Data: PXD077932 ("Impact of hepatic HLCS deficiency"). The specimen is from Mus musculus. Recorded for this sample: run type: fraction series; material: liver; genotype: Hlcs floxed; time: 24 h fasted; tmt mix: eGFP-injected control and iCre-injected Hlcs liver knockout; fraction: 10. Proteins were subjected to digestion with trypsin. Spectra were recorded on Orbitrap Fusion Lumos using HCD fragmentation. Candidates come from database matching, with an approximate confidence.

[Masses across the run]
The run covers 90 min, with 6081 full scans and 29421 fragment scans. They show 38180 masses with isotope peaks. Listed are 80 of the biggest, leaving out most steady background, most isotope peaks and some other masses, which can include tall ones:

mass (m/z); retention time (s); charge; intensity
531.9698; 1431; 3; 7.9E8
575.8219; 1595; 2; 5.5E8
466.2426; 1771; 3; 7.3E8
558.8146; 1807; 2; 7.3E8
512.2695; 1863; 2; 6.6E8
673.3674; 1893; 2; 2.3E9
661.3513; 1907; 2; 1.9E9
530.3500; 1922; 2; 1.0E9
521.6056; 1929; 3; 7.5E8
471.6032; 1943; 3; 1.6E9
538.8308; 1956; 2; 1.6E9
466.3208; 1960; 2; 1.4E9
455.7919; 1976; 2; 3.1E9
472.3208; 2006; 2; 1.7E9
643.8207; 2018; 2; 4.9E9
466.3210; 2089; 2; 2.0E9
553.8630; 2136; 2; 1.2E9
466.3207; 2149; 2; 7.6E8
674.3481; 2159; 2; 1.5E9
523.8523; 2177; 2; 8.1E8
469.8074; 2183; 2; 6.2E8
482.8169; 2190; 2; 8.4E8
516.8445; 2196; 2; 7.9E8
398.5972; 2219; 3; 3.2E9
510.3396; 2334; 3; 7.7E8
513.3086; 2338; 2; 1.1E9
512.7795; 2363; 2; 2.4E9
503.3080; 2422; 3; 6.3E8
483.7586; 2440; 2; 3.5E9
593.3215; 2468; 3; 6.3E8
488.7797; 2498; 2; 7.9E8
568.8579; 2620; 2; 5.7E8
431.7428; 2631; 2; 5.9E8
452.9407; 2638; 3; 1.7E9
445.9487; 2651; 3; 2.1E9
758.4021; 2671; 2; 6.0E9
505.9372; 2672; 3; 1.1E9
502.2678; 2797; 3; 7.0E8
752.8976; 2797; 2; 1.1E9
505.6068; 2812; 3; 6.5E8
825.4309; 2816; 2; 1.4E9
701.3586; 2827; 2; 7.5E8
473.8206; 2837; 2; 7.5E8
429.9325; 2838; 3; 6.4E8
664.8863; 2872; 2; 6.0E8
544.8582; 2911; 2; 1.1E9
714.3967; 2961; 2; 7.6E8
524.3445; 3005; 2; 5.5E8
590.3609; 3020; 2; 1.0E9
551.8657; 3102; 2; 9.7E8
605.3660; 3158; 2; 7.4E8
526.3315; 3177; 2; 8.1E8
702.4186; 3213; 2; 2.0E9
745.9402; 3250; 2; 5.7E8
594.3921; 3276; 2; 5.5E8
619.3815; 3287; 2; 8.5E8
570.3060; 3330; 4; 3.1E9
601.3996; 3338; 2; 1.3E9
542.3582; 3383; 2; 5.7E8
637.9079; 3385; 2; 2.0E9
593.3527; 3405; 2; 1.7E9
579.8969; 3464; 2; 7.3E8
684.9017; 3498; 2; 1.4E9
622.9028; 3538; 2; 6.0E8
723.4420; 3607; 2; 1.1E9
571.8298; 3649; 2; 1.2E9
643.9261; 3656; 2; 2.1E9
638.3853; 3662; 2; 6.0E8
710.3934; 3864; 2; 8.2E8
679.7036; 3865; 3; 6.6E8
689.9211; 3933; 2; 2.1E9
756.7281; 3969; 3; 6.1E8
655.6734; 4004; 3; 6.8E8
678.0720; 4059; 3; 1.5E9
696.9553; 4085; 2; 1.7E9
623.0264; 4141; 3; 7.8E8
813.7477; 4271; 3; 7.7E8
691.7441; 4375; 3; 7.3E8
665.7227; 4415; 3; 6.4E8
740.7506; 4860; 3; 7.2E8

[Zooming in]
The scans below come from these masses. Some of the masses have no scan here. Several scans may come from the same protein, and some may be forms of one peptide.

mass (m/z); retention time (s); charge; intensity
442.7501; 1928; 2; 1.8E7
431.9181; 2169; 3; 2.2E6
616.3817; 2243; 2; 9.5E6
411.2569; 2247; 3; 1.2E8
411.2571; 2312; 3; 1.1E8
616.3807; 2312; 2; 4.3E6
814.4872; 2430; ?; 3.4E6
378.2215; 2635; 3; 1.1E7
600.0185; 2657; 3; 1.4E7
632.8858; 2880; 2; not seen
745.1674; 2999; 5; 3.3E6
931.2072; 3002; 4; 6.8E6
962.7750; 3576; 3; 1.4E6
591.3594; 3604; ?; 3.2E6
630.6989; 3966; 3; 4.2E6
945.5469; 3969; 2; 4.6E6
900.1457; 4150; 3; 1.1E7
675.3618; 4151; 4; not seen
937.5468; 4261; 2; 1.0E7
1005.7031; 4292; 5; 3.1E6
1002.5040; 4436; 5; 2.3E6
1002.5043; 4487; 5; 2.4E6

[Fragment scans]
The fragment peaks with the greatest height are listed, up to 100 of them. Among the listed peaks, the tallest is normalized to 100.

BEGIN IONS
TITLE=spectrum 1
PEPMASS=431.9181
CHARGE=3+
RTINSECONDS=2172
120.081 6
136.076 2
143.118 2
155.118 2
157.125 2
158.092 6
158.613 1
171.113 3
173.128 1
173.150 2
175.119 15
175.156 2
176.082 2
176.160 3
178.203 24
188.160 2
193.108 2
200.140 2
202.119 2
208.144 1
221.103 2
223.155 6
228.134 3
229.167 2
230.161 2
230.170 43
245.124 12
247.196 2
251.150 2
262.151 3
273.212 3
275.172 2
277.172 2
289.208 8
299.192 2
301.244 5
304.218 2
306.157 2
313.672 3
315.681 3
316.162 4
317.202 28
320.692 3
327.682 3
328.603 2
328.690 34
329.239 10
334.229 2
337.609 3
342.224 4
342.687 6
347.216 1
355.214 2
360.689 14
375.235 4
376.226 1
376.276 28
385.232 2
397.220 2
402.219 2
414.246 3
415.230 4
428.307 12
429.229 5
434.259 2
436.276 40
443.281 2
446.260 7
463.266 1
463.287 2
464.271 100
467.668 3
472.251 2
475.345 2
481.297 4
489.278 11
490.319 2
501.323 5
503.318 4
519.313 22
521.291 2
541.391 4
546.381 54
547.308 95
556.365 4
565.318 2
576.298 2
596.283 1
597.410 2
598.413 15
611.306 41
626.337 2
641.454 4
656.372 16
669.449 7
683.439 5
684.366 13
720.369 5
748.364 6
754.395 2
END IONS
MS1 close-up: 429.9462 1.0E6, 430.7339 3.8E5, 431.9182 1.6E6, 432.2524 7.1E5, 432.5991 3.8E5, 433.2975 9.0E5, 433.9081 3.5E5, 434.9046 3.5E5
Fragment assignments: 376.276 (y1 +K(+229.16)); 546.381 (y3 +IG); 683.439 (y4 +H); 342.224 (y4++); 489.278 (y6++ +FM(+15.99)); 317.202 (b1 +(+229.16)-S); 464.271 (b2 +F); 611.306 (b3 +M(+15.99)); 748.364 (b4 +H); 446.260 (b2-H2O); 547.308 (b3-CH4SO); 684.366 (b4-CH4SO); 289.208 (a1); 436.276 (a2); 720.369 (a4); 120.081 (immonium F); 230.170 (cleaved tag)
Matches:
1. (+229.16)-SFM(+15.99)HIGK(+229.16)	0.98

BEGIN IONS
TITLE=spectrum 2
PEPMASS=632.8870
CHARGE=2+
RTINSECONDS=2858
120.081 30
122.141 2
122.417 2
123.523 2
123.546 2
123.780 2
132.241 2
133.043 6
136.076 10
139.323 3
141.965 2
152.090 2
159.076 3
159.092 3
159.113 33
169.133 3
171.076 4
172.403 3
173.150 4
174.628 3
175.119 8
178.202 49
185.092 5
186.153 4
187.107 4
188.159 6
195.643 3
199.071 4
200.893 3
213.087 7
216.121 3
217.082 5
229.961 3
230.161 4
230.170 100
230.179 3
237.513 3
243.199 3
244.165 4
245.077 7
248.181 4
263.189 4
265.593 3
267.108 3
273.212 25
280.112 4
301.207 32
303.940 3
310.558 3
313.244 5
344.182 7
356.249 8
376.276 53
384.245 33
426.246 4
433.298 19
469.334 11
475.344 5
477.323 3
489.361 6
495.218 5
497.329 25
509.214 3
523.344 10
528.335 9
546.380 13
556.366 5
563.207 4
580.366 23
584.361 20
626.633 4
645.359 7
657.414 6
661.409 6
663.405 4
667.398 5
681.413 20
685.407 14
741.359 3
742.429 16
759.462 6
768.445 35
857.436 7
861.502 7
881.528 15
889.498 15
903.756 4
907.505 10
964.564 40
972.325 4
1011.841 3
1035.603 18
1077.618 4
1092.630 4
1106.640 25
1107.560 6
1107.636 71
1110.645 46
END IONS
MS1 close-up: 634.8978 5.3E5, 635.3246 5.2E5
Fragment assignments: -
Matches: no confident match

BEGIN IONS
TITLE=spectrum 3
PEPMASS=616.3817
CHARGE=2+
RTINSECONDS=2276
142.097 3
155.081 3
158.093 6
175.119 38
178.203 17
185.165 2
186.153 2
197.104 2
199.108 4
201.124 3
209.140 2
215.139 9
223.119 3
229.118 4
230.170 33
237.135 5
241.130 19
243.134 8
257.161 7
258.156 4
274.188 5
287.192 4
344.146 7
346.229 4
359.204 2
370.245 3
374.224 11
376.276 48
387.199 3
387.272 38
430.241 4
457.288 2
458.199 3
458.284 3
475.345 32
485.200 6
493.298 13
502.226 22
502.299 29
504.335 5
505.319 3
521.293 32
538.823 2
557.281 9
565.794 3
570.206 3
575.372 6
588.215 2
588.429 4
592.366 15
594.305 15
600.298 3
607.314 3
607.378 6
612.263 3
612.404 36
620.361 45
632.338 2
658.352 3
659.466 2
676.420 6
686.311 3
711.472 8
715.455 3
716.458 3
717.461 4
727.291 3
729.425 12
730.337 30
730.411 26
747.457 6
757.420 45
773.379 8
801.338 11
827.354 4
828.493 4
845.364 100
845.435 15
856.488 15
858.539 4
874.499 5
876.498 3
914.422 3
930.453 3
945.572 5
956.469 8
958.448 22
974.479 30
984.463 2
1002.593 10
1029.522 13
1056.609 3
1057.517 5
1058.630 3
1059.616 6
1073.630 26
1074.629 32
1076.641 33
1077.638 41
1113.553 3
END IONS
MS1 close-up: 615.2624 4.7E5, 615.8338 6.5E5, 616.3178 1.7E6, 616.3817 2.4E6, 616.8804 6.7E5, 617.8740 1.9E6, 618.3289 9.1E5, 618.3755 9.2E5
Fragment assignments: 376.276 (y1 +K(+229.16)); 475.345 (y2 +V); 612.404 (y3 +H); 711.472 (y4 +V); 858.539 (y5 +F); 945.572 (y6 +S); 287.192 (b1 +(+229.16)-G); 374.224 (b2 +S); 521.293 (b3 +F); 620.361 (b4 +V); 757.420 (b5 +H); 856.488 (b6 +V); 346.229 (a2); 493.298 (a3); 592.366 (a4); 729.425 (a5); 828.493 (a6); 607.378 (precursor-H2O++); 230.170 (cleaved tag)
Matches:
1. (+229.16)-GSFVHVK(+229.16)	0.99

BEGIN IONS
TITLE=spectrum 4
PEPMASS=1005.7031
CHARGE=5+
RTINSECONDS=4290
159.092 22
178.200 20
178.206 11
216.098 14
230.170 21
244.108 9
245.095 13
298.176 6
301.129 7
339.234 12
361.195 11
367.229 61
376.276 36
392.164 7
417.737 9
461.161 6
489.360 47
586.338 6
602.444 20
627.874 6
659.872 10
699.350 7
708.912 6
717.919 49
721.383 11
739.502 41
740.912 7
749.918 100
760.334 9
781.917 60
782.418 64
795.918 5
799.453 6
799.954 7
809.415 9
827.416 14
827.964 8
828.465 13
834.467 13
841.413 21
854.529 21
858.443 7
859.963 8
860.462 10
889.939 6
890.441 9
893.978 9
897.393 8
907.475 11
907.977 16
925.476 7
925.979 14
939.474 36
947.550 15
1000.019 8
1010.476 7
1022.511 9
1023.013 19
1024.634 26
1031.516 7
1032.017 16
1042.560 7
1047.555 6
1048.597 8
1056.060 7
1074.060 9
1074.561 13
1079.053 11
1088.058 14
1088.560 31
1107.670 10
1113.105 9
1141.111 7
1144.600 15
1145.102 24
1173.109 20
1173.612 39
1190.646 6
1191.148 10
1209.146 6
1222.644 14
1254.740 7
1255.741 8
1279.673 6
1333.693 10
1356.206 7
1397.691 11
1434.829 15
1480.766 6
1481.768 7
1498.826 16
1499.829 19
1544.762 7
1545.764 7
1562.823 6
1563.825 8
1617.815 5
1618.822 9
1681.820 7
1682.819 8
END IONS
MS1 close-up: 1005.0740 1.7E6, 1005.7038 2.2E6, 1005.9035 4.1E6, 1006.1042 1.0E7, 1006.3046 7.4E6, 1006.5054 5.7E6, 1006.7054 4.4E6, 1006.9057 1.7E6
Fragment assignments: 376.276 (y1 +K(+229.16)); 489.360 (y2 +I); 602.444 (y3 +I); 739.502 (y4 +H); 854.529 (y5 +D); 1024.634 (y7 +GL); 1562.823 (y11); 781.917 (y11++); 859.963 (y13++ +GV); 367.229 (b1 +(+229.16)-H); 721.383 (b4 +PQE); 361.195 (b4++); 834.467 (b5 +L); 417.737 (b5++); 947.550 (b6 +L); 1048.597 (b7 +T); 1397.691 (b10 +SM(+15.99)D); 699.350 (b10++); 1544.762 (b11 +F); 1681.820 (b12 +H); 841.413 (b12++); 889.939 (b13++ +P); 939.474 (b14++ +V); 1031.516 (b16++ +PS); 1088.058 (b17++ +I); 1144.600 (b18++ +I); 1173.109 (b19++ +G); 1222.644 (b20++ +V); 1279.673 (b21++ +N); 925.476 (b23+++ +TD); 1333.693 (b10-CH4SO); 1480.766 (b11-CH4SO); 1617.815 (b12-CH4SO); 1022.511 (b16-H2O++); 1023.013 (b16-NH3++); 1079.053 (b17-H2O++); 339.234 (a1); 216.098 (int NT); 244.108 (int GW); 298.176 (int PSI); 301.129 (int GWG); 461.161 (int C(+57.02)GWG); 159.092 (immonium W); 230.170 (cleaved tag); 782.418 (y11++ 13C); 860.462 (y13++ 13C); 890.441 (b13++ 13C); 1032.017 (b16++ 13C); 1088.560 (b17++ 13C); 1145.102 (b18++ 13C); 1173.612 (b19++ 13C); 1481.768 (b11-CH4SO 13C); 1545.764 (b11 13C); 1563.825 (y11 13C); 1618.822 (b12-CH4SO 13C); 1682.819 (b12 13C)
Matches:
1. (+229.16)-HPQELLTSM(+15.99)DFHPVPSIIGVNTDEC(+57.02)GWGVPMFM(+31.99)GLDHIIK(+229.16)	0.55
2. (+229.16)-HPQELLTSM(+15.99)DFHPVPSIIGVNTDEC(+57.02)GWGVPM(+31.99)FMGLDHIIK(+229.16)	0.30

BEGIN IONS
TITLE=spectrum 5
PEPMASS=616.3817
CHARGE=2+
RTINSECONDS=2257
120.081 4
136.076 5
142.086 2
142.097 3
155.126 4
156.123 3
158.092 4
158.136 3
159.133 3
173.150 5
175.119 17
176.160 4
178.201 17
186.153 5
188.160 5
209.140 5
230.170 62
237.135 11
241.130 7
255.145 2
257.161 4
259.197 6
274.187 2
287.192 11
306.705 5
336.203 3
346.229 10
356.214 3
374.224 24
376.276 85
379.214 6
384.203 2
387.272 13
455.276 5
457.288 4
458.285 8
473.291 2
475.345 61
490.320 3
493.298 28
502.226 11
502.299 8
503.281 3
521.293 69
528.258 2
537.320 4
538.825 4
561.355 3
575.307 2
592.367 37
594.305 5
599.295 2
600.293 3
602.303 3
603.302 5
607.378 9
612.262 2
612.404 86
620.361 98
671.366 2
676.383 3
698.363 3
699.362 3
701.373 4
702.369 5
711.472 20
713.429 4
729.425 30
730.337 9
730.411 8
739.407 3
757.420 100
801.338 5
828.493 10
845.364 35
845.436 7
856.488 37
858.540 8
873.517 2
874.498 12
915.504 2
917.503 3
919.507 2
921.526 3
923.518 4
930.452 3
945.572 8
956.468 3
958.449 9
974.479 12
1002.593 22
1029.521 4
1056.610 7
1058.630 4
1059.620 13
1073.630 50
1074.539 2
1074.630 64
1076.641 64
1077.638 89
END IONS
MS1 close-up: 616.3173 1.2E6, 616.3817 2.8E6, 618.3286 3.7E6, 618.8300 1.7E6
The same precursor as scan 3 and at about the same time. Shared peaks include scan 3's b5, b6, y1, y2, y3, y4, y5 and y6.
Fragment assignments: 376.276 (y1 +K(+229.16)); 475.345 (y2 +V); 612.404 (y3 +H); 711.472 (y4 +V); 858.540 (y5 +F); 945.572 (y6 +S); 473.291 (y6++); 287.192 (b1 +(+229.16)-G); 374.224 (b2 +S); 521.293 (b3 +F); 620.361 (b4 +V); 757.420 (b5 +H); 379.214 (b5++); 856.488 (b6 +V); 356.214 (b2-H2O); 503.281 (b3-H2O); 739.407 (b5-H2O); 259.197 (a1); 346.229 (a2); 493.298 (a3); 592.367 (a4); 729.425 (a5); 828.493 (a6); 607.378 (precursor-H2O++); 209.140 (int VH-CO); 237.135 (int VH); 336.203 (int VHV); 384.203 (int FVH); 120.081 (immonium F); 230.170 (cleaved tag)
Matches:
1. (+229.16)-GSFVHVK(+229.16)	0.99

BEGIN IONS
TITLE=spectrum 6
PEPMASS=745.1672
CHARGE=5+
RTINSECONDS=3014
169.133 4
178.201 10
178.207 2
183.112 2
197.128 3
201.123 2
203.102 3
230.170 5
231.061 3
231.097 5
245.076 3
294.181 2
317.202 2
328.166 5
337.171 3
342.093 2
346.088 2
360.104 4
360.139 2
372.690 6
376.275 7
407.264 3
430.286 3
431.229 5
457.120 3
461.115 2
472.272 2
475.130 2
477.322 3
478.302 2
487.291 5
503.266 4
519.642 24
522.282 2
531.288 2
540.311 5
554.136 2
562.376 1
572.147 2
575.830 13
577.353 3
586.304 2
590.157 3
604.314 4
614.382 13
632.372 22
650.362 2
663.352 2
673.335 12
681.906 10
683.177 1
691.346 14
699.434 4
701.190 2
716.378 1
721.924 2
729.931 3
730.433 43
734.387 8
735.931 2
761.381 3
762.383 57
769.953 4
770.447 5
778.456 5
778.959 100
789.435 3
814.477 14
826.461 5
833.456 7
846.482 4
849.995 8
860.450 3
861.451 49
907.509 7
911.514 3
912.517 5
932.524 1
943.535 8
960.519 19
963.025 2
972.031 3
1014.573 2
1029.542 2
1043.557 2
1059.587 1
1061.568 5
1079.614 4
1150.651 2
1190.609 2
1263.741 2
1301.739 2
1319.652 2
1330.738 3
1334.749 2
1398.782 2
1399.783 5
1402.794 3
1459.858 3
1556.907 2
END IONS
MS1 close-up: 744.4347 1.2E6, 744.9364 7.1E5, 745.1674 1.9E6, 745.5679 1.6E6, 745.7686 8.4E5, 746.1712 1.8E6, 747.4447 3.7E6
Fragment assignments: 376.275 (y1 +K(+229.16)); 477.322 (y2 +T); 614.382 (y3 +H); 826.461 (y5 +PD); 1079.614 (y7 +PR); 540.311 (y7++); 1150.651 (y8 +A); 575.830 (y8++); 1263.741 (y9 +I); 632.372 (y9++); 681.906 (y10++ +V); 1459.858 (y11 +P); 730.433 (y11++); 487.291 (y11+++); 1556.907 (y12 +P); 778.959 (y12++); 519.642 (y12+++); 814.477 (y13++ +A); 849.995 (y14++ +A); 907.509 (y15++ +D); 972.031 (y16++ +E); 1029.542 (y17++ +D); 503.266 (b3 +(+229.16)-GSE); 604.314 (b4 +T); 691.346 (b5 +S); 762.383 (b6 +A); 861.451 (b7 +V); 960.519 (b8 +V); 1061.568 (b9 +T); 1190.609 (b10 +E); 1319.652 (b11 +E); 721.924 (y11-NH3++); 769.953 (y12-H2O++); 770.447 (y12-NH3++); 963.025 (y16-H2O++); 586.304 (b4-H2O); 673.335 (b5-H2O); 1043.557 (b9-H2O); 663.352 (a5); 734.387 (a6); 833.456 (a7); 932.524 (a8); 169.133 (int PV-CO); 183.112 (int VT-H2O); 197.128 (int PV); 201.123 (int VT); 203.102 (int ET-CO); 231.061 (int DD); 231.097 (int ET); 245.076 (int ED); 294.181 (int PPV); 342.093 (int EDD-H2O); 346.088 (int DDD); 360.104 (int EDD); 360.139 (int TEE); 407.264 (int PPVI); 461.115 (int DDDD); 475.130 (int EDDD); 478.302 (int PPVIA); 230.170 (cleaved tag)
Matches:
1. (+229.16)-GSETSAVVTEEDDDDEDAAPPVIAPRPDHTK(+229.16)	0.99

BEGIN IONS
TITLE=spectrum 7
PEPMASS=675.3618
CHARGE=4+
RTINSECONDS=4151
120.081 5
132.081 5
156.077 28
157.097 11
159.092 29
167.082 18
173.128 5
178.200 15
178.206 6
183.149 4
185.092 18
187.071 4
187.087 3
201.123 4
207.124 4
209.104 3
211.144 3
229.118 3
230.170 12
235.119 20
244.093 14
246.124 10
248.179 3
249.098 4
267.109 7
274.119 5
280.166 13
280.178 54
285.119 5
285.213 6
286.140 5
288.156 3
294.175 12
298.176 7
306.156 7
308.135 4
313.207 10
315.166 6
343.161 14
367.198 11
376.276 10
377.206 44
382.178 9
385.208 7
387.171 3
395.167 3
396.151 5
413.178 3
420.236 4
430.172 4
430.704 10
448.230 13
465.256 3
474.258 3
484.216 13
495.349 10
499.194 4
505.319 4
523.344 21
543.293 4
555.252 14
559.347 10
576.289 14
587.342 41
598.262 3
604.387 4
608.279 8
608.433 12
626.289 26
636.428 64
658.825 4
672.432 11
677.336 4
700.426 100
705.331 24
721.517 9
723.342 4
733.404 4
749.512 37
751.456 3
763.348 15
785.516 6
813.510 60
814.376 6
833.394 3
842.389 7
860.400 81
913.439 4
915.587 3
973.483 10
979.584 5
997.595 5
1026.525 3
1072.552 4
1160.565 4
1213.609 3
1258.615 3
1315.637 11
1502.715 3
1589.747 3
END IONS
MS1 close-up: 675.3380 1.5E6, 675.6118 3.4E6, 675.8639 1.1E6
Fragment assignments: 156.077 (y1 +H); 285.119 (y2 +E); 413.178 (y3 +Q); 484.216 (y4 +A); 555.252 (y5 +A); 626.289 (y6 +A); 763.348 (y7 +H); 382.178 (y7++); 860.400 (y8 +P); 430.704 (y8++); 973.483 (y9 +I); 1072.552 (y10 +V); 1258.615 (y12 +GE); 1315.637 (y13 +G); 377.206 (b1 +(+229.16)-M(+15.99)); 474.258 (b2 +P); 587.342 (b3 +I); 700.426 (b4 +L); 813.510 (b5 +I); 997.595 (b7 +PS); 267.109 (y2-H2O); 395.167 (y3-H2O); 396.151 (y3-NH3); 608.279 (y6-H2O); 842.389 (y8-H2O); 523.344 (b3-CH4SO); 636.428 (b4-CH4SO); 749.512 (b5-CH4SO); 979.584 (b7-H2O); 559.347 (a3); 672.432 (a4); 785.516 (a5); 157.097 (int PS-CO); 167.082 (int PS-H2O); 173.128 (int SL-CO); 183.149 (int PI-CO); 185.092 (int PS); 187.071 (int GE); 201.123 (int SL); 207.124 (int PH-CO); 209.104 (int HA); 211.144 (int PI); 229.118 (int EV); 235.119 (int PH); 244.093 (int GGE); 246.124 (int SW-CO); 274.119 (int SW); 280.166 (int IPS-H2O); 286.140 (int GEV); 288.156 (int SLS); 298.176 (int IPS); 306.156 (int PHA); 343.161 (int GGEV); 385.208 (int PSLS); 430.172 (int WGGE); 448.230 (int PHAAA); 576.289 (int PHAAAQ); 159.092 (immonium W); 230.170 (cleaved tag)
Matches:
1. (+229.16)-M(+15.99)PILIPSLSWGGEVIPHAAAQEH	0.99

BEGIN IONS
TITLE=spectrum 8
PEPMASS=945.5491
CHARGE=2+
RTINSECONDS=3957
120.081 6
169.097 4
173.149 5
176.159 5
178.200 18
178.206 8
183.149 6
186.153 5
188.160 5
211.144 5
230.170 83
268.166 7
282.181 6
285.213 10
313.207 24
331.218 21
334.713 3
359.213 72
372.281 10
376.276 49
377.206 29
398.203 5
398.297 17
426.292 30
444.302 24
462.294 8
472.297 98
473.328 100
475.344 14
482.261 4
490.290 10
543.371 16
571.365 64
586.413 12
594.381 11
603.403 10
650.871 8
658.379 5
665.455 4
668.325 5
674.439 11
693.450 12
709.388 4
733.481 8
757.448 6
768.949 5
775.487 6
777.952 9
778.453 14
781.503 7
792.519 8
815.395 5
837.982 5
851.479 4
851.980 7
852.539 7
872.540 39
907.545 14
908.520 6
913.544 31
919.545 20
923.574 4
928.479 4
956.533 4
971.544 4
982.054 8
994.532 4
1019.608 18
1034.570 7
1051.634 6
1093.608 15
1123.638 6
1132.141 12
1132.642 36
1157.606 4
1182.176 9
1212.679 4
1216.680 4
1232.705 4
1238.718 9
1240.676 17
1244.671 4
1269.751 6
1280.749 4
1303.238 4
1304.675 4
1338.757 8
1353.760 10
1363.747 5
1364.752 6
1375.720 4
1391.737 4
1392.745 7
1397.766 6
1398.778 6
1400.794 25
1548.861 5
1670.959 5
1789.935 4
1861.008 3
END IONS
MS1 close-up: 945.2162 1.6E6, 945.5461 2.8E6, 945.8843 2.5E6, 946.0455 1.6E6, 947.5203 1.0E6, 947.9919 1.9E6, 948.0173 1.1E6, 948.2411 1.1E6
Fragment assignments: 376.276 (y1 +K(+229.16)); 473.328 (y2 +P); 586.413 (y3 +L); 733.481 (y4 +F); 919.545 (y6 +GE); 1034.570 (y7 +D); 1232.705 (y9 +VV); 1400.794 (y11 +PA); 377.206 (b1 +(+229.16)-M(+15.99)); 490.290 (b2 +I); 658.379 (b4 +PA); 757.448 (b5 +V); 971.544 (b7 +VD); 1157.606 (b9 +GE); 1304.675 (b10 +F); 426.292 (b2-CH4SO); 594.381 (b4-CH4SO); 693.450 (b5-CH4SO); 792.519 (b6-CH4SO); 907.545 (b7-CH4SO); 1093.608 (b9-CH4SO); 1240.676 (b10-CH4SO); 1353.760 (b11-CH4SO); 462.294 (a2); 913.544 (precursor-CH4SO++); 268.166 (int PAV); 282.181 (int IPA); 482.261 (int PAVVD); 120.081 (immonium F); 230.170 (cleaved tag)
Matches:
1. (+229.16)-M(+15.99)IPAVVDGEFLPK(+229.16)	0.99

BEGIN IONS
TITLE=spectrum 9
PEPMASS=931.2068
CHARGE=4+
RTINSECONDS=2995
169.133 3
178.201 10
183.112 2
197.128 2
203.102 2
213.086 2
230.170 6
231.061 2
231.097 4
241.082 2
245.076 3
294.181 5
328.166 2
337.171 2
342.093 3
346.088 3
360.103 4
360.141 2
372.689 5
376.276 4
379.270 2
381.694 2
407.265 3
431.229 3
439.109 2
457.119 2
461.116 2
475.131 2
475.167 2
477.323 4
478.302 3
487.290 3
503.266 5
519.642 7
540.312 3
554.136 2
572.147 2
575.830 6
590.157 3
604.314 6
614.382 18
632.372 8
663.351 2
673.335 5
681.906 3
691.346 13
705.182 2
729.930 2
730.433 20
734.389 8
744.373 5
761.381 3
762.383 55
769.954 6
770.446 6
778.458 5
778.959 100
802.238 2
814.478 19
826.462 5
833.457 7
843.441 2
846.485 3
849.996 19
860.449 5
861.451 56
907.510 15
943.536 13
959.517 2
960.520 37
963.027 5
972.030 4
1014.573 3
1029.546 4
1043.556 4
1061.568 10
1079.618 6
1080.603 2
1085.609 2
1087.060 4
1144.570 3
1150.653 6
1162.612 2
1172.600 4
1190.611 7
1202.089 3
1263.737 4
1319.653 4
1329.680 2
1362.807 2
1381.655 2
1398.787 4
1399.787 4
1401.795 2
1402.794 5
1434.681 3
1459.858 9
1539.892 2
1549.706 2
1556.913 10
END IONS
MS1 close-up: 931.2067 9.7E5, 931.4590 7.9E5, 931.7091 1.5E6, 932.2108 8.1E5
Same neutral mass as scan 6, in a different charge state and at about the same time. The peaks in common include that scan's y12, y12++, y12+++, y13++, y14++, y15++, y16++ and y17++.
Fragment assignments: 376.276 (y1 +K(+229.16)); 477.323 (y2 +T); 614.382 (y3 +H); 826.462 (y5 +PD); 1079.618 (y7 +PR); 540.312 (y7++); 1150.653 (y8 +A); 575.830 (y8++); 1263.737 (y9 +I); 632.372 (y9++); 1362.807 (y10 +V); 681.906 (y10++); 1459.858 (y11 +P); 730.433 (y11++); 487.290 (y11+++); 1556.913 (y12 +P); 778.959 (y12++); 519.642 (y12+++); 814.478 (y13++ +A); 849.996 (y14++ +A); 907.510 (y15++ +D); 972.030 (y16++ +E); 1029.546 (y17++ +D); 1087.060 (y18++ +D); 1144.570 (y19++ +D); 1202.089 (y20++ +D); 1381.655 (y23++ +TEE); 503.266 (b3 +(+229.16)-GSE); 604.314 (b4 +T); 691.346 (b5 +S); 762.383 (b6 +A); 861.451 (b7 +V); 960.520 (b8 +V); 1061.568 (b9 +T); 1190.611 (b10 +E); 1319.653 (b11 +E); 1434.681 (b12 +D); 1549.706 (b13 +D); 1539.892 (y12-NH3); 769.954 (y12-H2O++); 770.446 (y12-NH3++); 963.027 (y16-H2O++); 673.335 (b5-H2O); 744.373 (b6-H2O); 843.441 (b7-H2O); 1043.556 (b9-H2O); 1172.600 (b10-H2O); 663.351 (a5); 734.389 (a6); 833.457 (a7); 1162.612 (a10); 169.133 (int PV-CO); 197.128 (int PV); 203.102 (int ET-CO); 213.086 (int PD); 231.061 (int DD); 231.097 (int ET); 245.076 (int ED); 294.181 (int PPV); 342.093 (int EDD-H2O); 346.088 (int DDD); 360.103 (int EDD); 360.141 (int TEE); 407.265 (int PPVI); 461.116 (int DDDD); 475.131 (int EDDD); 475.167 (int TEED); 478.302 (int PPVIA); 230.170 (cleaved tag)
Matches:
1. (+229.16)-GSETSAVVTEEDDDDEDAAPPVIAPRPDHTK(+229.16)	0.99

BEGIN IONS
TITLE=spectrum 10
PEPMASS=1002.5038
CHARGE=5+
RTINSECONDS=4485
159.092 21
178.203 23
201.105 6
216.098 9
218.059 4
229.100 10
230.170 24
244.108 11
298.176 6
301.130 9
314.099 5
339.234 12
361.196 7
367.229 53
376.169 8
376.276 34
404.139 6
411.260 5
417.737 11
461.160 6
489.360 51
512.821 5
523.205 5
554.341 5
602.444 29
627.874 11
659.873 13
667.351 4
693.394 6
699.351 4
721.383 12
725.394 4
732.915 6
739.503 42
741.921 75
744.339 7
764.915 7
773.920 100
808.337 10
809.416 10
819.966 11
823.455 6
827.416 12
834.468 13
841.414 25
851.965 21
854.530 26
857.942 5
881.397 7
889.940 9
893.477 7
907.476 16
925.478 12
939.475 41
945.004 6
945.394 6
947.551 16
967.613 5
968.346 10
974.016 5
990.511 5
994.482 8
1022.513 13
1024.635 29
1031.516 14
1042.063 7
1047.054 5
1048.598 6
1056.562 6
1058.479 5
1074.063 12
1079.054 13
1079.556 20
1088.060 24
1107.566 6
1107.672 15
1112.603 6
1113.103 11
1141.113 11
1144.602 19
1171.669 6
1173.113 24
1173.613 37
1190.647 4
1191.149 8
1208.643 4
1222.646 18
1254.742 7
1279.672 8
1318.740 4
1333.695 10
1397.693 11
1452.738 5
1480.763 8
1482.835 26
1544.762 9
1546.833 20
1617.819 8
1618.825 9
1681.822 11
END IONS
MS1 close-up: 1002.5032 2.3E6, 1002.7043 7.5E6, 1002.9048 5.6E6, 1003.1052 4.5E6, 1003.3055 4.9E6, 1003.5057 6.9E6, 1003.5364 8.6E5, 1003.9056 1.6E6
Fragment assignments: 376.276 (y1 +K(+229.16)); 489.360 (y2 +I); 602.444 (y3 +I); 739.503 (y4 +H); 854.530 (y5 +D); 967.613 (y6 +L); 1024.635 (y7 +G); 512.821 (y7++); 1171.669 (y8 +M(+15.99)); 1318.740 (y9 +F); 659.873 (y9++); 725.394 (y10++ +M); 1546.833 (y11 +P); 773.920 (y11++); 823.455 (y12++ +V); 851.965 (y13++ +G); 945.004 (y14++ +W); 367.229 (b1 +(+229.16)-H); 721.383 (b4 +PQE); 361.196 (b4++); 834.468 (b5 +L); 417.737 (b5++); 947.551 (b6 +L); 1048.598 (b7 +T); 1397.693 (b10 +SM(+15.99)D); 699.351 (b10++); 1544.762 (b11 +F); 1681.822 (b12 +H); 841.414 (b12++); 889.940 (b13++ +P); 939.475 (b14++ +V); 1031.516 (b16++ +PS); 1088.060 (b17++ +I); 1144.602 (b18++ +I); 1173.113 (b19++ +G); 1222.646 (b20++ +V); 1279.672 (b21++ +N); 925.478 (b23+++ +TD); 1107.672 (y8-CH4SO); 1254.742 (y9-CH4SO); 627.874 (y9-CH4SO++); 693.394 (y10-CH4SO++); 1482.835 (y11-CH4SO); 741.921 (y11-CH4SO++); 764.915 (y11-H2O++); 819.966 (y13-CH4SO++); 1333.695 (b10-CH4SO); 1480.763 (b11-CH4SO); 1617.819 (b12-CH4SO); 1022.513 (b16-H2O++); 1079.054 (b17-H2O++); 1079.556 (b17-NH3++); 339.234 (a1); 201.105 (int PM-CO); 216.098 (int NT); 218.059 (int C(+57.02)G); 229.100 (int PM); 244.108 (int GW); 298.176 (int PSI); 301.130 (int GWG); 376.169 (int PMF); 404.139 (int C(+57.02)GW); 411.260 (int PSII); 461.160 (int C(+57.02)GWG); 523.205 (int PMFM(+15.99)); 159.092 (immonium W); 230.170 (cleaved tag); 1173.613 (b19++ 13C); 1618.825 (b12-CH4SO 13C)
Matches:
1. (+229.16)-HPQELLTSM(+15.99)DFHPVPSIIGVNTDEC(+57.02)GWGVPMFM(+15.99)GLDHIIK(+229.16)	0.99

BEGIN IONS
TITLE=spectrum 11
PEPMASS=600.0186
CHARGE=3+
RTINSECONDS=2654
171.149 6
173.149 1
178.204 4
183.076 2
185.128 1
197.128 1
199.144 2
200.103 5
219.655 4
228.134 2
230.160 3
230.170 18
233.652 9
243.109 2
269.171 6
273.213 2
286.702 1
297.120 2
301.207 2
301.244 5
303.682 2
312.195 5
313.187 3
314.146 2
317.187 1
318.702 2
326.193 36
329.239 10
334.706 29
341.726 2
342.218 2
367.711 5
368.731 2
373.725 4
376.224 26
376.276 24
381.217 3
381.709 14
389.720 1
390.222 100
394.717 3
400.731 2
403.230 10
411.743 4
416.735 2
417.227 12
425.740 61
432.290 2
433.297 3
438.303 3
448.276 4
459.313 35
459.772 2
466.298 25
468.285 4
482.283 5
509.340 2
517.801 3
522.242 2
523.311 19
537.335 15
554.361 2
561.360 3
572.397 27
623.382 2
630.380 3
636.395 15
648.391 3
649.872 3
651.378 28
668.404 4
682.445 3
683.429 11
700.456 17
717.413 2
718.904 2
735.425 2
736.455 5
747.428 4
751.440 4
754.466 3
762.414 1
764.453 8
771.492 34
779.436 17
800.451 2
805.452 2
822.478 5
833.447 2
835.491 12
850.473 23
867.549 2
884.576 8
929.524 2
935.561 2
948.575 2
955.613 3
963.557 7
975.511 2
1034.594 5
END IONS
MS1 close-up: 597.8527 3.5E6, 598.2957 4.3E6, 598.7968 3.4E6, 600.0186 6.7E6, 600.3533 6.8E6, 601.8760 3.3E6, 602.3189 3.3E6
Fragment assignments: 376.276 (y1 +K(+229.16)); 523.311 (y2 +M(+15.99)); 636.395 (y3 +L); 318.702 (y3++); 764.453 (y4 +Q); 835.491 (y5 +A); 948.575 (y6 +I); 329.239 (b1 +(+229.16)-V); 466.298 (b2 +H); 233.652 (b2++); 537.335 (b3 +A); 269.171 (b3++); 651.378 (b4 +N); 326.193 (b4++); 779.436 (b5 +Q); 390.222 (b5++); 850.473 (b6 +A); 425.740 (b6++); 963.557 (b7 +I); 482.283 (b7++); 1034.594 (b8 +A); 517.801 (b8++); 459.313 (y2-CH4SO); 572.397 (y3-CH4SO); 286.702 (y3-CH4SO++); 700.456 (y4-CH4SO); 747.428 (y4-NH3); 771.492 (y5-CH4SO); 884.576 (y6-CH4SO); 955.613 (y7-CH4SO); 317.187 (b4-H2O++); 762.414 (b5-NH3); 381.217 (b5-H2O++); 381.709 (b5-NH3++); 833.447 (b6-NH3); 416.735 (b6-H2O++); 417.227 (b6-NH3++); 301.244 (a1); 438.303 (a2); 509.340 (a3); 623.382 (a4); 751.440 (a5); 822.478 (a6); 935.561 (a7); 185.128 (int AI); 200.103 (int QA); 243.109 (int NQ); 313.187 (int QAI); 314.146 (int ANQ); 230.170 (cleaved tag)
Matches:
1. (+229.16)-VHANQAIAQLM(+15.99)K(+229.16)	0.99

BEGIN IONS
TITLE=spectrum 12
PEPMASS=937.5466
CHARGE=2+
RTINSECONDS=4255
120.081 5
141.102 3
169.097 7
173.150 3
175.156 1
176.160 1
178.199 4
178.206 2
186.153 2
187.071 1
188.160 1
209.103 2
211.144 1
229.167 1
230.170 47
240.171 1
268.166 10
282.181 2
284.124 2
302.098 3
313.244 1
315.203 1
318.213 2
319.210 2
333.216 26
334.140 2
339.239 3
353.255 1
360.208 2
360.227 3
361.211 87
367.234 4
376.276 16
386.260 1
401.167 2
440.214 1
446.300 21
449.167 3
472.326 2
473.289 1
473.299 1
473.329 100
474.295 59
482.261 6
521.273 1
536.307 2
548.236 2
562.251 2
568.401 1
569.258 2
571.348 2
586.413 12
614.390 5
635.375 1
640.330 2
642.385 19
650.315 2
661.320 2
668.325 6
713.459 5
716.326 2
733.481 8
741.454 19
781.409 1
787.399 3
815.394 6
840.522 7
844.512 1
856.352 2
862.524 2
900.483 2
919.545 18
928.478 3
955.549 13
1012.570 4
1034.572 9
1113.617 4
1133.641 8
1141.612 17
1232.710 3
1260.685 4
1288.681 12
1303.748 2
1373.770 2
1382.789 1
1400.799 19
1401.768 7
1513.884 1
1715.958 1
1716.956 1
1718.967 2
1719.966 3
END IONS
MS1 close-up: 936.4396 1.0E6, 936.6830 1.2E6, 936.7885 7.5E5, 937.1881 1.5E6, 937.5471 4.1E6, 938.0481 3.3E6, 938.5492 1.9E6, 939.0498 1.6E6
Relative to scan 8, this peptide measures about 16.00 Da lighter. Shared peaks include scan 8's y1, y2, y3, y4, y6, y7, y9 and y11. Shifted by that mass: scan 8's b2 to 474.295, b4 to 642.385, b5 to 741.454, b7 to 955.549, b9 to 1141.612.
Fragment assignments: 376.276 (y1 +K(+229.16)); 473.329 (y2 +P); 586.413 (y3 +L); 733.481 (y4 +F); 862.524 (y5 +E); 919.545 (y6 +G); 1034.572 (y7 +D); 1133.641 (y8 +V); 1232.710 (y9 +V); 1303.748 (y10 +A); 1400.799 (y11 +P); 1513.884 (y12 +I); 361.211 (b1 +(+229.16)-M); 474.295 (b2 +I); 571.348 (b3 +P); 642.385 (b4 +A); 741.454 (b5 +V); 840.522 (b6 +V); 955.549 (b7 +D); 1012.570 (b8 +G); 1141.612 (b9 +E); 1288.681 (b10 +F); 1401.768 (b11 +L); 568.401 (y3-H2O); 844.512 (y5-H2O); 1382.789 (y11-H2O); 333.216 (a1); 446.300 (a2); 614.390 (a4); 713.459 (a5); 1113.617 (a9); 1260.685 (a10); 1373.770 (a11); 141.102 (int PA-CO); 169.097 (int PA); 187.071 (int GE); 211.144 (int IP); 268.166 (int PAV); 282.181 (int IPA); 302.098 (int DGE); 334.140 (int GEF); 367.234 (int PAVV); 401.167 (int VDGE); 449.167 (int DGEF); 482.261 (int PAVVD); 120.081 (immonium F); 230.170 (cleaved tag)
Matches:
1. (+229.16)-MIPAVVDGEFLPK(+229.16)	0.99

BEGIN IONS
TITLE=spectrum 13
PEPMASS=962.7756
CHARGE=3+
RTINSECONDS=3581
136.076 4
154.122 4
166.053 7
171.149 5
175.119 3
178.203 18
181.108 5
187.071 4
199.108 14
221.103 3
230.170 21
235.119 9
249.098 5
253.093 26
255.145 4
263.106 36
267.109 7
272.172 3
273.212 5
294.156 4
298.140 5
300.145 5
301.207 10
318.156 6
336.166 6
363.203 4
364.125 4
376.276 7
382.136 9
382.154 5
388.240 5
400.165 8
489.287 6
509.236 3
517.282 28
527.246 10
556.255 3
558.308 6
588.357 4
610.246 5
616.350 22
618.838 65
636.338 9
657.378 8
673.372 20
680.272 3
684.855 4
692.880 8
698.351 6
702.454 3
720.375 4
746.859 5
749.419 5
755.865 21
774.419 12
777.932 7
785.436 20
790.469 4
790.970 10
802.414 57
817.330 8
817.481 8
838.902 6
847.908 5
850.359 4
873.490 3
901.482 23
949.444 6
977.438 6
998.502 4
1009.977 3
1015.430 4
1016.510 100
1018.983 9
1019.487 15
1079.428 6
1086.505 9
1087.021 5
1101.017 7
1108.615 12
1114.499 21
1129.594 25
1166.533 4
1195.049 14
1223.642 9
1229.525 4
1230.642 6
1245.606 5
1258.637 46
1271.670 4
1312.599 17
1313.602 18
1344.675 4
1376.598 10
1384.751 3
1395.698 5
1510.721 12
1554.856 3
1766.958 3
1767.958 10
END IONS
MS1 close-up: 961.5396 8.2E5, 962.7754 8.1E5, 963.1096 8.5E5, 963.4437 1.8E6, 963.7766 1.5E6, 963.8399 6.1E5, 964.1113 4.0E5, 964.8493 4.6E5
Fragment assignments: 166.053 (y1 +M(+15.99)); 263.106 (y2 +P); 400.165 (y3 +H); 556.255 (y5 +GV); 850.359 (y7 +YM); 1079.428 (y10 +GGD); 1376.598 (y13 +PSL); 301.207 (b1 +(+229.16)-A); 388.240 (b2 +S); 517.282 (b3 +E); 616.350 (b4 +V); 673.372 (b5 +G); 802.414 (b6 +E); 901.482 (b7 +V); 1016.510 (b8 +D); 1129.594 (b9 +L); 1258.637 (b10 +E); 1395.698 (b11 +H); 698.351 (b11++); 1510.721 (b12 +D); 755.865 (b12++); 847.908 (b14++ +PS); 1018.983 (b18++); 1312.599 (b23++); 199.108 (y2-CH4SO); 336.166 (y3-CH4SO); 382.154 (y3-H2O); 1015.430 (y10-CH4SO); 998.502 (b8-H2O); 746.859 (b12-H2O++); 838.902 (b14-H2O++); 1009.977 (b18-H2O++); 273.212 (a1); 489.287 (a3); 588.357 (a4); 774.419 (a6); 873.490 (a7); 1230.642 (a10); 187.071 (int GE); 235.119 (int HP); 249.098 (int EH-H2O); 253.093 (int HD); 267.109 (int EH); 294.156 (int GVH); 364.125 (int EHD-H2O); 382.136 (int EHD); 527.246 (int PSLGGD); 136.076 (immonium Y); 230.170 (cleaved tag); 1019.487 (b18++ 13C)
Matches:
1. (+229.16)-ASEVGEVDLEHDPSLGGDYMGVHPM(+15.99)	0.98

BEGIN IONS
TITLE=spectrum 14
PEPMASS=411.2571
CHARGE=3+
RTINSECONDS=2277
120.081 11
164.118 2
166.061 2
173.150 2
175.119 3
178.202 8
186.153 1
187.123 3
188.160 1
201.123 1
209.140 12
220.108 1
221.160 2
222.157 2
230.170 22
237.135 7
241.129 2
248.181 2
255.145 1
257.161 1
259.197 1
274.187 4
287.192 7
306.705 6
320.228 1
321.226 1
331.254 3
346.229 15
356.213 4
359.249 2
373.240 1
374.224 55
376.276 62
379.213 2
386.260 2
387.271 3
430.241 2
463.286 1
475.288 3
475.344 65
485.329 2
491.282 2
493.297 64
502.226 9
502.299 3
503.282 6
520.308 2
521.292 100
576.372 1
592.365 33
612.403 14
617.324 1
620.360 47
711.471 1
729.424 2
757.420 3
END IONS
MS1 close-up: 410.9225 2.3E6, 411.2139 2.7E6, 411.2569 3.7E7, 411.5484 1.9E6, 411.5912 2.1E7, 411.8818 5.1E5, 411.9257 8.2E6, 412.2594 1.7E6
Same neutral mass as scan 3, at another charge and at about the same time. The peaks in common include that scan's b2, b3, b4, b5, y1, y2, y3 and y4.
Fragment assignments: 376.276 (y1 +K(+229.16)); 475.344 (y2 +V); 612.403 (y3 +H); 306.705 (y3++); 711.471 (y4 +V); 287.192 (b1 +(+229.16)-G); 374.224 (b2 +S); 521.292 (b3 +F); 620.360 (b4 +V); 757.420 (b5 +H); 379.213 (b5++); 359.249 (y1-NH3); 356.213 (b2-H2O); 503.282 (b3-H2O); 259.197 (a1); 346.229 (a2); 493.297 (a3); 592.365 (a4); 729.424 (a5); 209.140 (int VH-CO); 237.135 (int VH); 120.081 (immonium F); 230.170 (cleaved tag)
Matches:
1. (+229.16)-GSFVHVK(+229.16)	0.99

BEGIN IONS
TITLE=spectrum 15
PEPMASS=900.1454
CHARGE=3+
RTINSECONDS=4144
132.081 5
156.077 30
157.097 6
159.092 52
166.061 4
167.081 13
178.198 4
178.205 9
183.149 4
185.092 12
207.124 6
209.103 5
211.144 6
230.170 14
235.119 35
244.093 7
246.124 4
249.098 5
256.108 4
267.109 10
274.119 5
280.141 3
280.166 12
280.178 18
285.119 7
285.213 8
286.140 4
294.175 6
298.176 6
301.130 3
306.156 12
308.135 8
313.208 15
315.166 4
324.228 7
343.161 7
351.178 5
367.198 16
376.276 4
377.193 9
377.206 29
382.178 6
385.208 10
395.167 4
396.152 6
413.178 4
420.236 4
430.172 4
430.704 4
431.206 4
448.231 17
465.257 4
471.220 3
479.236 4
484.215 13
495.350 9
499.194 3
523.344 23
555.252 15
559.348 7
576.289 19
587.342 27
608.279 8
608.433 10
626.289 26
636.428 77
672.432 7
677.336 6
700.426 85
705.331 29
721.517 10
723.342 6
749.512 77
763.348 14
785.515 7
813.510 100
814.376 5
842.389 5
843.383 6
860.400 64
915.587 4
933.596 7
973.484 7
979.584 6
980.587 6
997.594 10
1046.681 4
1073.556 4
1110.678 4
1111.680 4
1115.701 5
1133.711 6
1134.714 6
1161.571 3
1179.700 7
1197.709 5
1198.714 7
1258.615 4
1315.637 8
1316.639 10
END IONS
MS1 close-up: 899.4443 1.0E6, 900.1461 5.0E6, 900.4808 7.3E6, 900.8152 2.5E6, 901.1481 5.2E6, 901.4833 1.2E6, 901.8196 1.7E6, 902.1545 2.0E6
Same neutral mass as scan 7, in a different charge state and at about the same time. The peaks in common include that scan's y6, y7, y7++, y8, y8++, y9, y12 and y13.
Fragment assignments: 156.077 (y1 +H); 285.119 (y2 +E); 413.178 (y3 +Q); 484.215 (y4 +A); 555.252 (y5 +A); 626.289 (y6 +A); 763.348 (y7 +H); 382.178 (y7++); 860.400 (y8 +P); 430.704 (y8++); 973.484 (y9 +I); 1258.615 (y12 +GEV); 1315.637 (y13 +G); 377.206 (b1 +(+229.16)-M(+15.99)); 587.342 (b3 +PI); 700.426 (b4 +L); 813.510 (b5 +I); 997.594 (b7 +PS); 1110.678 (b8 +L); 1197.709 (b9 +S); 267.109 (y2-H2O); 395.167 (y3-H2O); 396.152 (y3-NH3); 608.279 (y6-H2O); 842.389 (y8-H2O); 523.344 (b3-CH4SO); 636.428 (b4-CH4SO); 749.512 (b5-CH4SO); 933.596 (b7-CH4SO); 979.584 (b7-H2O); 1046.681 (b8-CH4SO); 1133.711 (b9-CH4SO); 1179.700 (b9-H2O); 559.348 (a3); 672.432 (a4); 785.515 (a5); 157.097 (int PS-CO); 167.081 (int PS-H2O); 183.149 (int PI-CO); 185.092 (int PS); 207.124 (int PH-CO); 209.103 (int HA); 211.144 (int PI); 235.119 (int PH); 244.093 (int GGE); 246.124 (int SW-CO); 256.108 (int SW-H2O); 274.119 (int SW); 280.141 (int HAA); 280.166 (int IPS-H2O); 286.140 (int GEV); 298.176 (int IPS); 301.130 (int WGG); 306.156 (int PHA); 324.228 (int PIL); 343.161 (int GGEV); 351.178 (int HAAA); 377.193 (int PHAA); 385.208 (int PSLS); 430.172 (int WGGE); 448.231 (int PHAAA); 576.289 (int PHAAAQ); 159.092 (immonium W); 230.170 (cleaved tag); 431.206 (y8++ 13C); 980.587 (b7-H2O 13C); 1111.680 (b8 13C); 1134.714 (b9-CH4SO 13C); 1198.714 (b9 13C); 1316.639 (y13 13C)
Matches:
1. (+229.16)-M(+15.99)PILIPSLSWGGEVIPHAAAQEH	0.99

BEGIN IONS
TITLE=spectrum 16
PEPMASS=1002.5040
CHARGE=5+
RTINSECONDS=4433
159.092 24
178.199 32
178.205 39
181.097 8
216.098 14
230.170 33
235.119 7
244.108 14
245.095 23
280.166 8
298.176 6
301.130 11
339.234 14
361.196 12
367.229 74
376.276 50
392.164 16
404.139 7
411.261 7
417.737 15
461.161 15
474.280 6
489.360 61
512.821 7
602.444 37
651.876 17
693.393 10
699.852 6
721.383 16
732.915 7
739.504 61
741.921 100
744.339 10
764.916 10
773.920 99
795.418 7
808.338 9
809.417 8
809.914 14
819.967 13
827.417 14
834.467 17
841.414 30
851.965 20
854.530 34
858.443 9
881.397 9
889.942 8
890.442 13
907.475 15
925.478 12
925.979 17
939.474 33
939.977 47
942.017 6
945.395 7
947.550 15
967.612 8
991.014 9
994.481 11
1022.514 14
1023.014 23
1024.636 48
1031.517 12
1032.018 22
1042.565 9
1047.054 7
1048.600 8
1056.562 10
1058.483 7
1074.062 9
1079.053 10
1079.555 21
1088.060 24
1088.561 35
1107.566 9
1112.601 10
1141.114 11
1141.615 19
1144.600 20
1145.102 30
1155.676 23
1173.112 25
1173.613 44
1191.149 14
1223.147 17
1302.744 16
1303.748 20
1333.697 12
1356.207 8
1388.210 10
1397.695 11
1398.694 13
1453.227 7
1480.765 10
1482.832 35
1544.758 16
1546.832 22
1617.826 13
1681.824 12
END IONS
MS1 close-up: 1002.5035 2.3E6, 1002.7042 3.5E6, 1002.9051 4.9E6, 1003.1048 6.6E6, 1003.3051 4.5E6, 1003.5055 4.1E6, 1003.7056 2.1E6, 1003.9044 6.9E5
Same precursor as scan 10. A modification may sit on another residue here, which would move the fragments between the two sites. The peaks in common include that scan's y4, y5, y6, y7, y7++, y11, y11++ and y13++.
Fragment assignments: 376.276 (y1 +K(+229.16)); 489.360 (y2 +I); 602.444 (y3 +I); 739.504 (y4 +H); 854.530 (y5 +D); 967.612 (y6 +L); 1024.636 (y7 +G); 512.821 (y7++); 1155.676 (y8 +M); 1302.744 (y9 +F); 651.876 (y9++); 1546.832 (y11 +PM(+15.99)); 773.920 (y11++); 851.965 (y13++ +GV); 367.229 (b1 +(+229.16)-H); 721.383 (b4 +PQE); 361.196 (b4++); 834.467 (b5 +L); 417.737 (b5++); 947.550 (b6 +L); 474.280 (b6++); 1048.600 (b7 +T); 1397.695 (b10 +SM(+15.99)D); 1544.758 (b11 +F); 1681.824 (b12 +H); 841.414 (b12++); 889.942 (b13++ +P); 939.474 (b14++ +V); 1031.517 (b16++ +PS); 1088.060 (b17++ +I); 1144.600 (b18++ +I); 1173.112 (b19++ +G); 925.478 (b23+++); 1482.832 (y11-CH4SO); 741.921 (y11-CH4SO++); 764.916 (y11-H2O++); 819.967 (y13-CH4SO++); 1333.697 (b10-CH4SO); 1480.765 (b11-CH4SO); 1617.826 (b12-CH4SO); 1022.514 (b16-H2O++); 1079.053 (b17-H2O++); 1079.555 (b17-NH3++); 339.234 (a1); 693.393 (a4); 216.098 (int NT); 235.119 (int HP); 244.108 (int GW); 245.095 (int PM(+15.99)); 280.166 (int PSI-H2O); 298.176 (int PSI); 301.130 (int GWG); 392.164 (int PM(+15.99)F); 404.139 (int C(+57.02)GW); 411.261 (int PSII); 461.161 (int C(+57.02)GWG); 159.092 (immonium W); 230.170 (cleaved tag); 890.442 (b13++ 13C); 939.977 (b14++ 13C); 1023.014 (b16-H2O++ 13C); 1032.018 (b16++ 13C); 1088.561 (b17++ 13C); 1145.102 (b18++ 13C); 1173.613 (b19++ 13C); 1303.748 (y9 13C); 1398.694 (b10 13C)
Matches:
1. (+229.16)-HPQELLTSM(+15.99)DFHPVPSIIGVNTDEC(+57.02)GWGVPM(+15.99)FMGLDHIIK(+229.16)	0.99

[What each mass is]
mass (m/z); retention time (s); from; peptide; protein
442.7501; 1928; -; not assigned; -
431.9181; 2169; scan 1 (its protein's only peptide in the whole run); (+229.16)-SFM(+15.99)HIGK(+229.16); Gmds (rests on one peptide)
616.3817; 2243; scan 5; (+229.16)-GSFVHVK(+229.16); Ces2a
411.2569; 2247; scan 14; (+229.16)-GSFVHVK(+229.16); Ces2a
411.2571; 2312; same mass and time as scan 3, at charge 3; (+229.16)-GSFVHVK(+229.16); Ces2a
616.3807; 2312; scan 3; (+229.16)-GSFVHVK(+229.16); Ces2a
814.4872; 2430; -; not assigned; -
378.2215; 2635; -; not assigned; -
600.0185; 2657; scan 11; (+229.16)-VHANQAIAQLM(+15.99)K(+229.16); Baat
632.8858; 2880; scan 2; not assigned; -
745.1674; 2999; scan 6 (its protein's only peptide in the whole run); (+229.16)-GSETSAVVTEEDDDDEDAAPPVIAPRPDHTK(+229.16); Pak2 (rests on one peptide)
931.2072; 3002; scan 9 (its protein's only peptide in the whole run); (+229.16)-GSETSAVVTEEDDDDEDAAPPVIAPRPDHTK(+229.16); Pak2 (rests on one peptide)
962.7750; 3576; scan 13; (+229.16)-ASEVGEVDLEHDPSLGGDYMGVHPM(+15.99); Baat
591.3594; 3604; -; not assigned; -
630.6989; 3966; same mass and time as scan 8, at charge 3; (+229.16)-M(+15.99)IPAVVDGEFLPK(+229.16); Ces2a
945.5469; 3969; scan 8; (+229.16)-M(+15.99)IPAVVDGEFLPK(+229.16); Ces2a
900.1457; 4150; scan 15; (+229.16)-M(+15.99)PILIPSLSWGGEVIPHAAAQEH; Baat
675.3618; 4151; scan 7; (+229.16)-M(+15.99)PILIPSLSWGGEVIPHAAAQEH; Baat
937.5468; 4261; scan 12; (+229.16)-MIPAVVDGEFLPK(+229.16); Ces2a
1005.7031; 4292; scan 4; (+229.16)-HPQELLTSM(+15.99)DFHPVPSIIGVNTDEC(+57.02)GWGVPMFM(+31.99)GLDHIIK(+229.16) (site uncertain); Ces2a
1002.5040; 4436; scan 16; (+229.16)-HPQELLTSM(+15.99)DFHPVPSIIGVNTDEC(+57.02)GWGVPM(+15.99)FMGLDHIIK(+229.16); Ces2a
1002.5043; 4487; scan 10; (+229.16)-HPQELLTSM(+15.99)DFHPVPSIIGVNTDEC(+57.02)GWGVPMFM(+15.99)GLDHIIK(+229.16); Ces2a

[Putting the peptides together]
- Scans 3, 4, 5, 8, 10, 12, 14 and 16: 3 peptides of Pyrethroid hydrolase Ces2a (Ces2a, Q8QZR3). These scans cover residues 43-49 and 308-360 of its 558 residues.
- Scans 7, 11, 13 and 15: 3 peptides of Bile acid-CoA:amino acid N-acyltransferase (Baat, Q91X34). These scans cover residues 52-76, 335-346 and 377-399 of its 420 residues.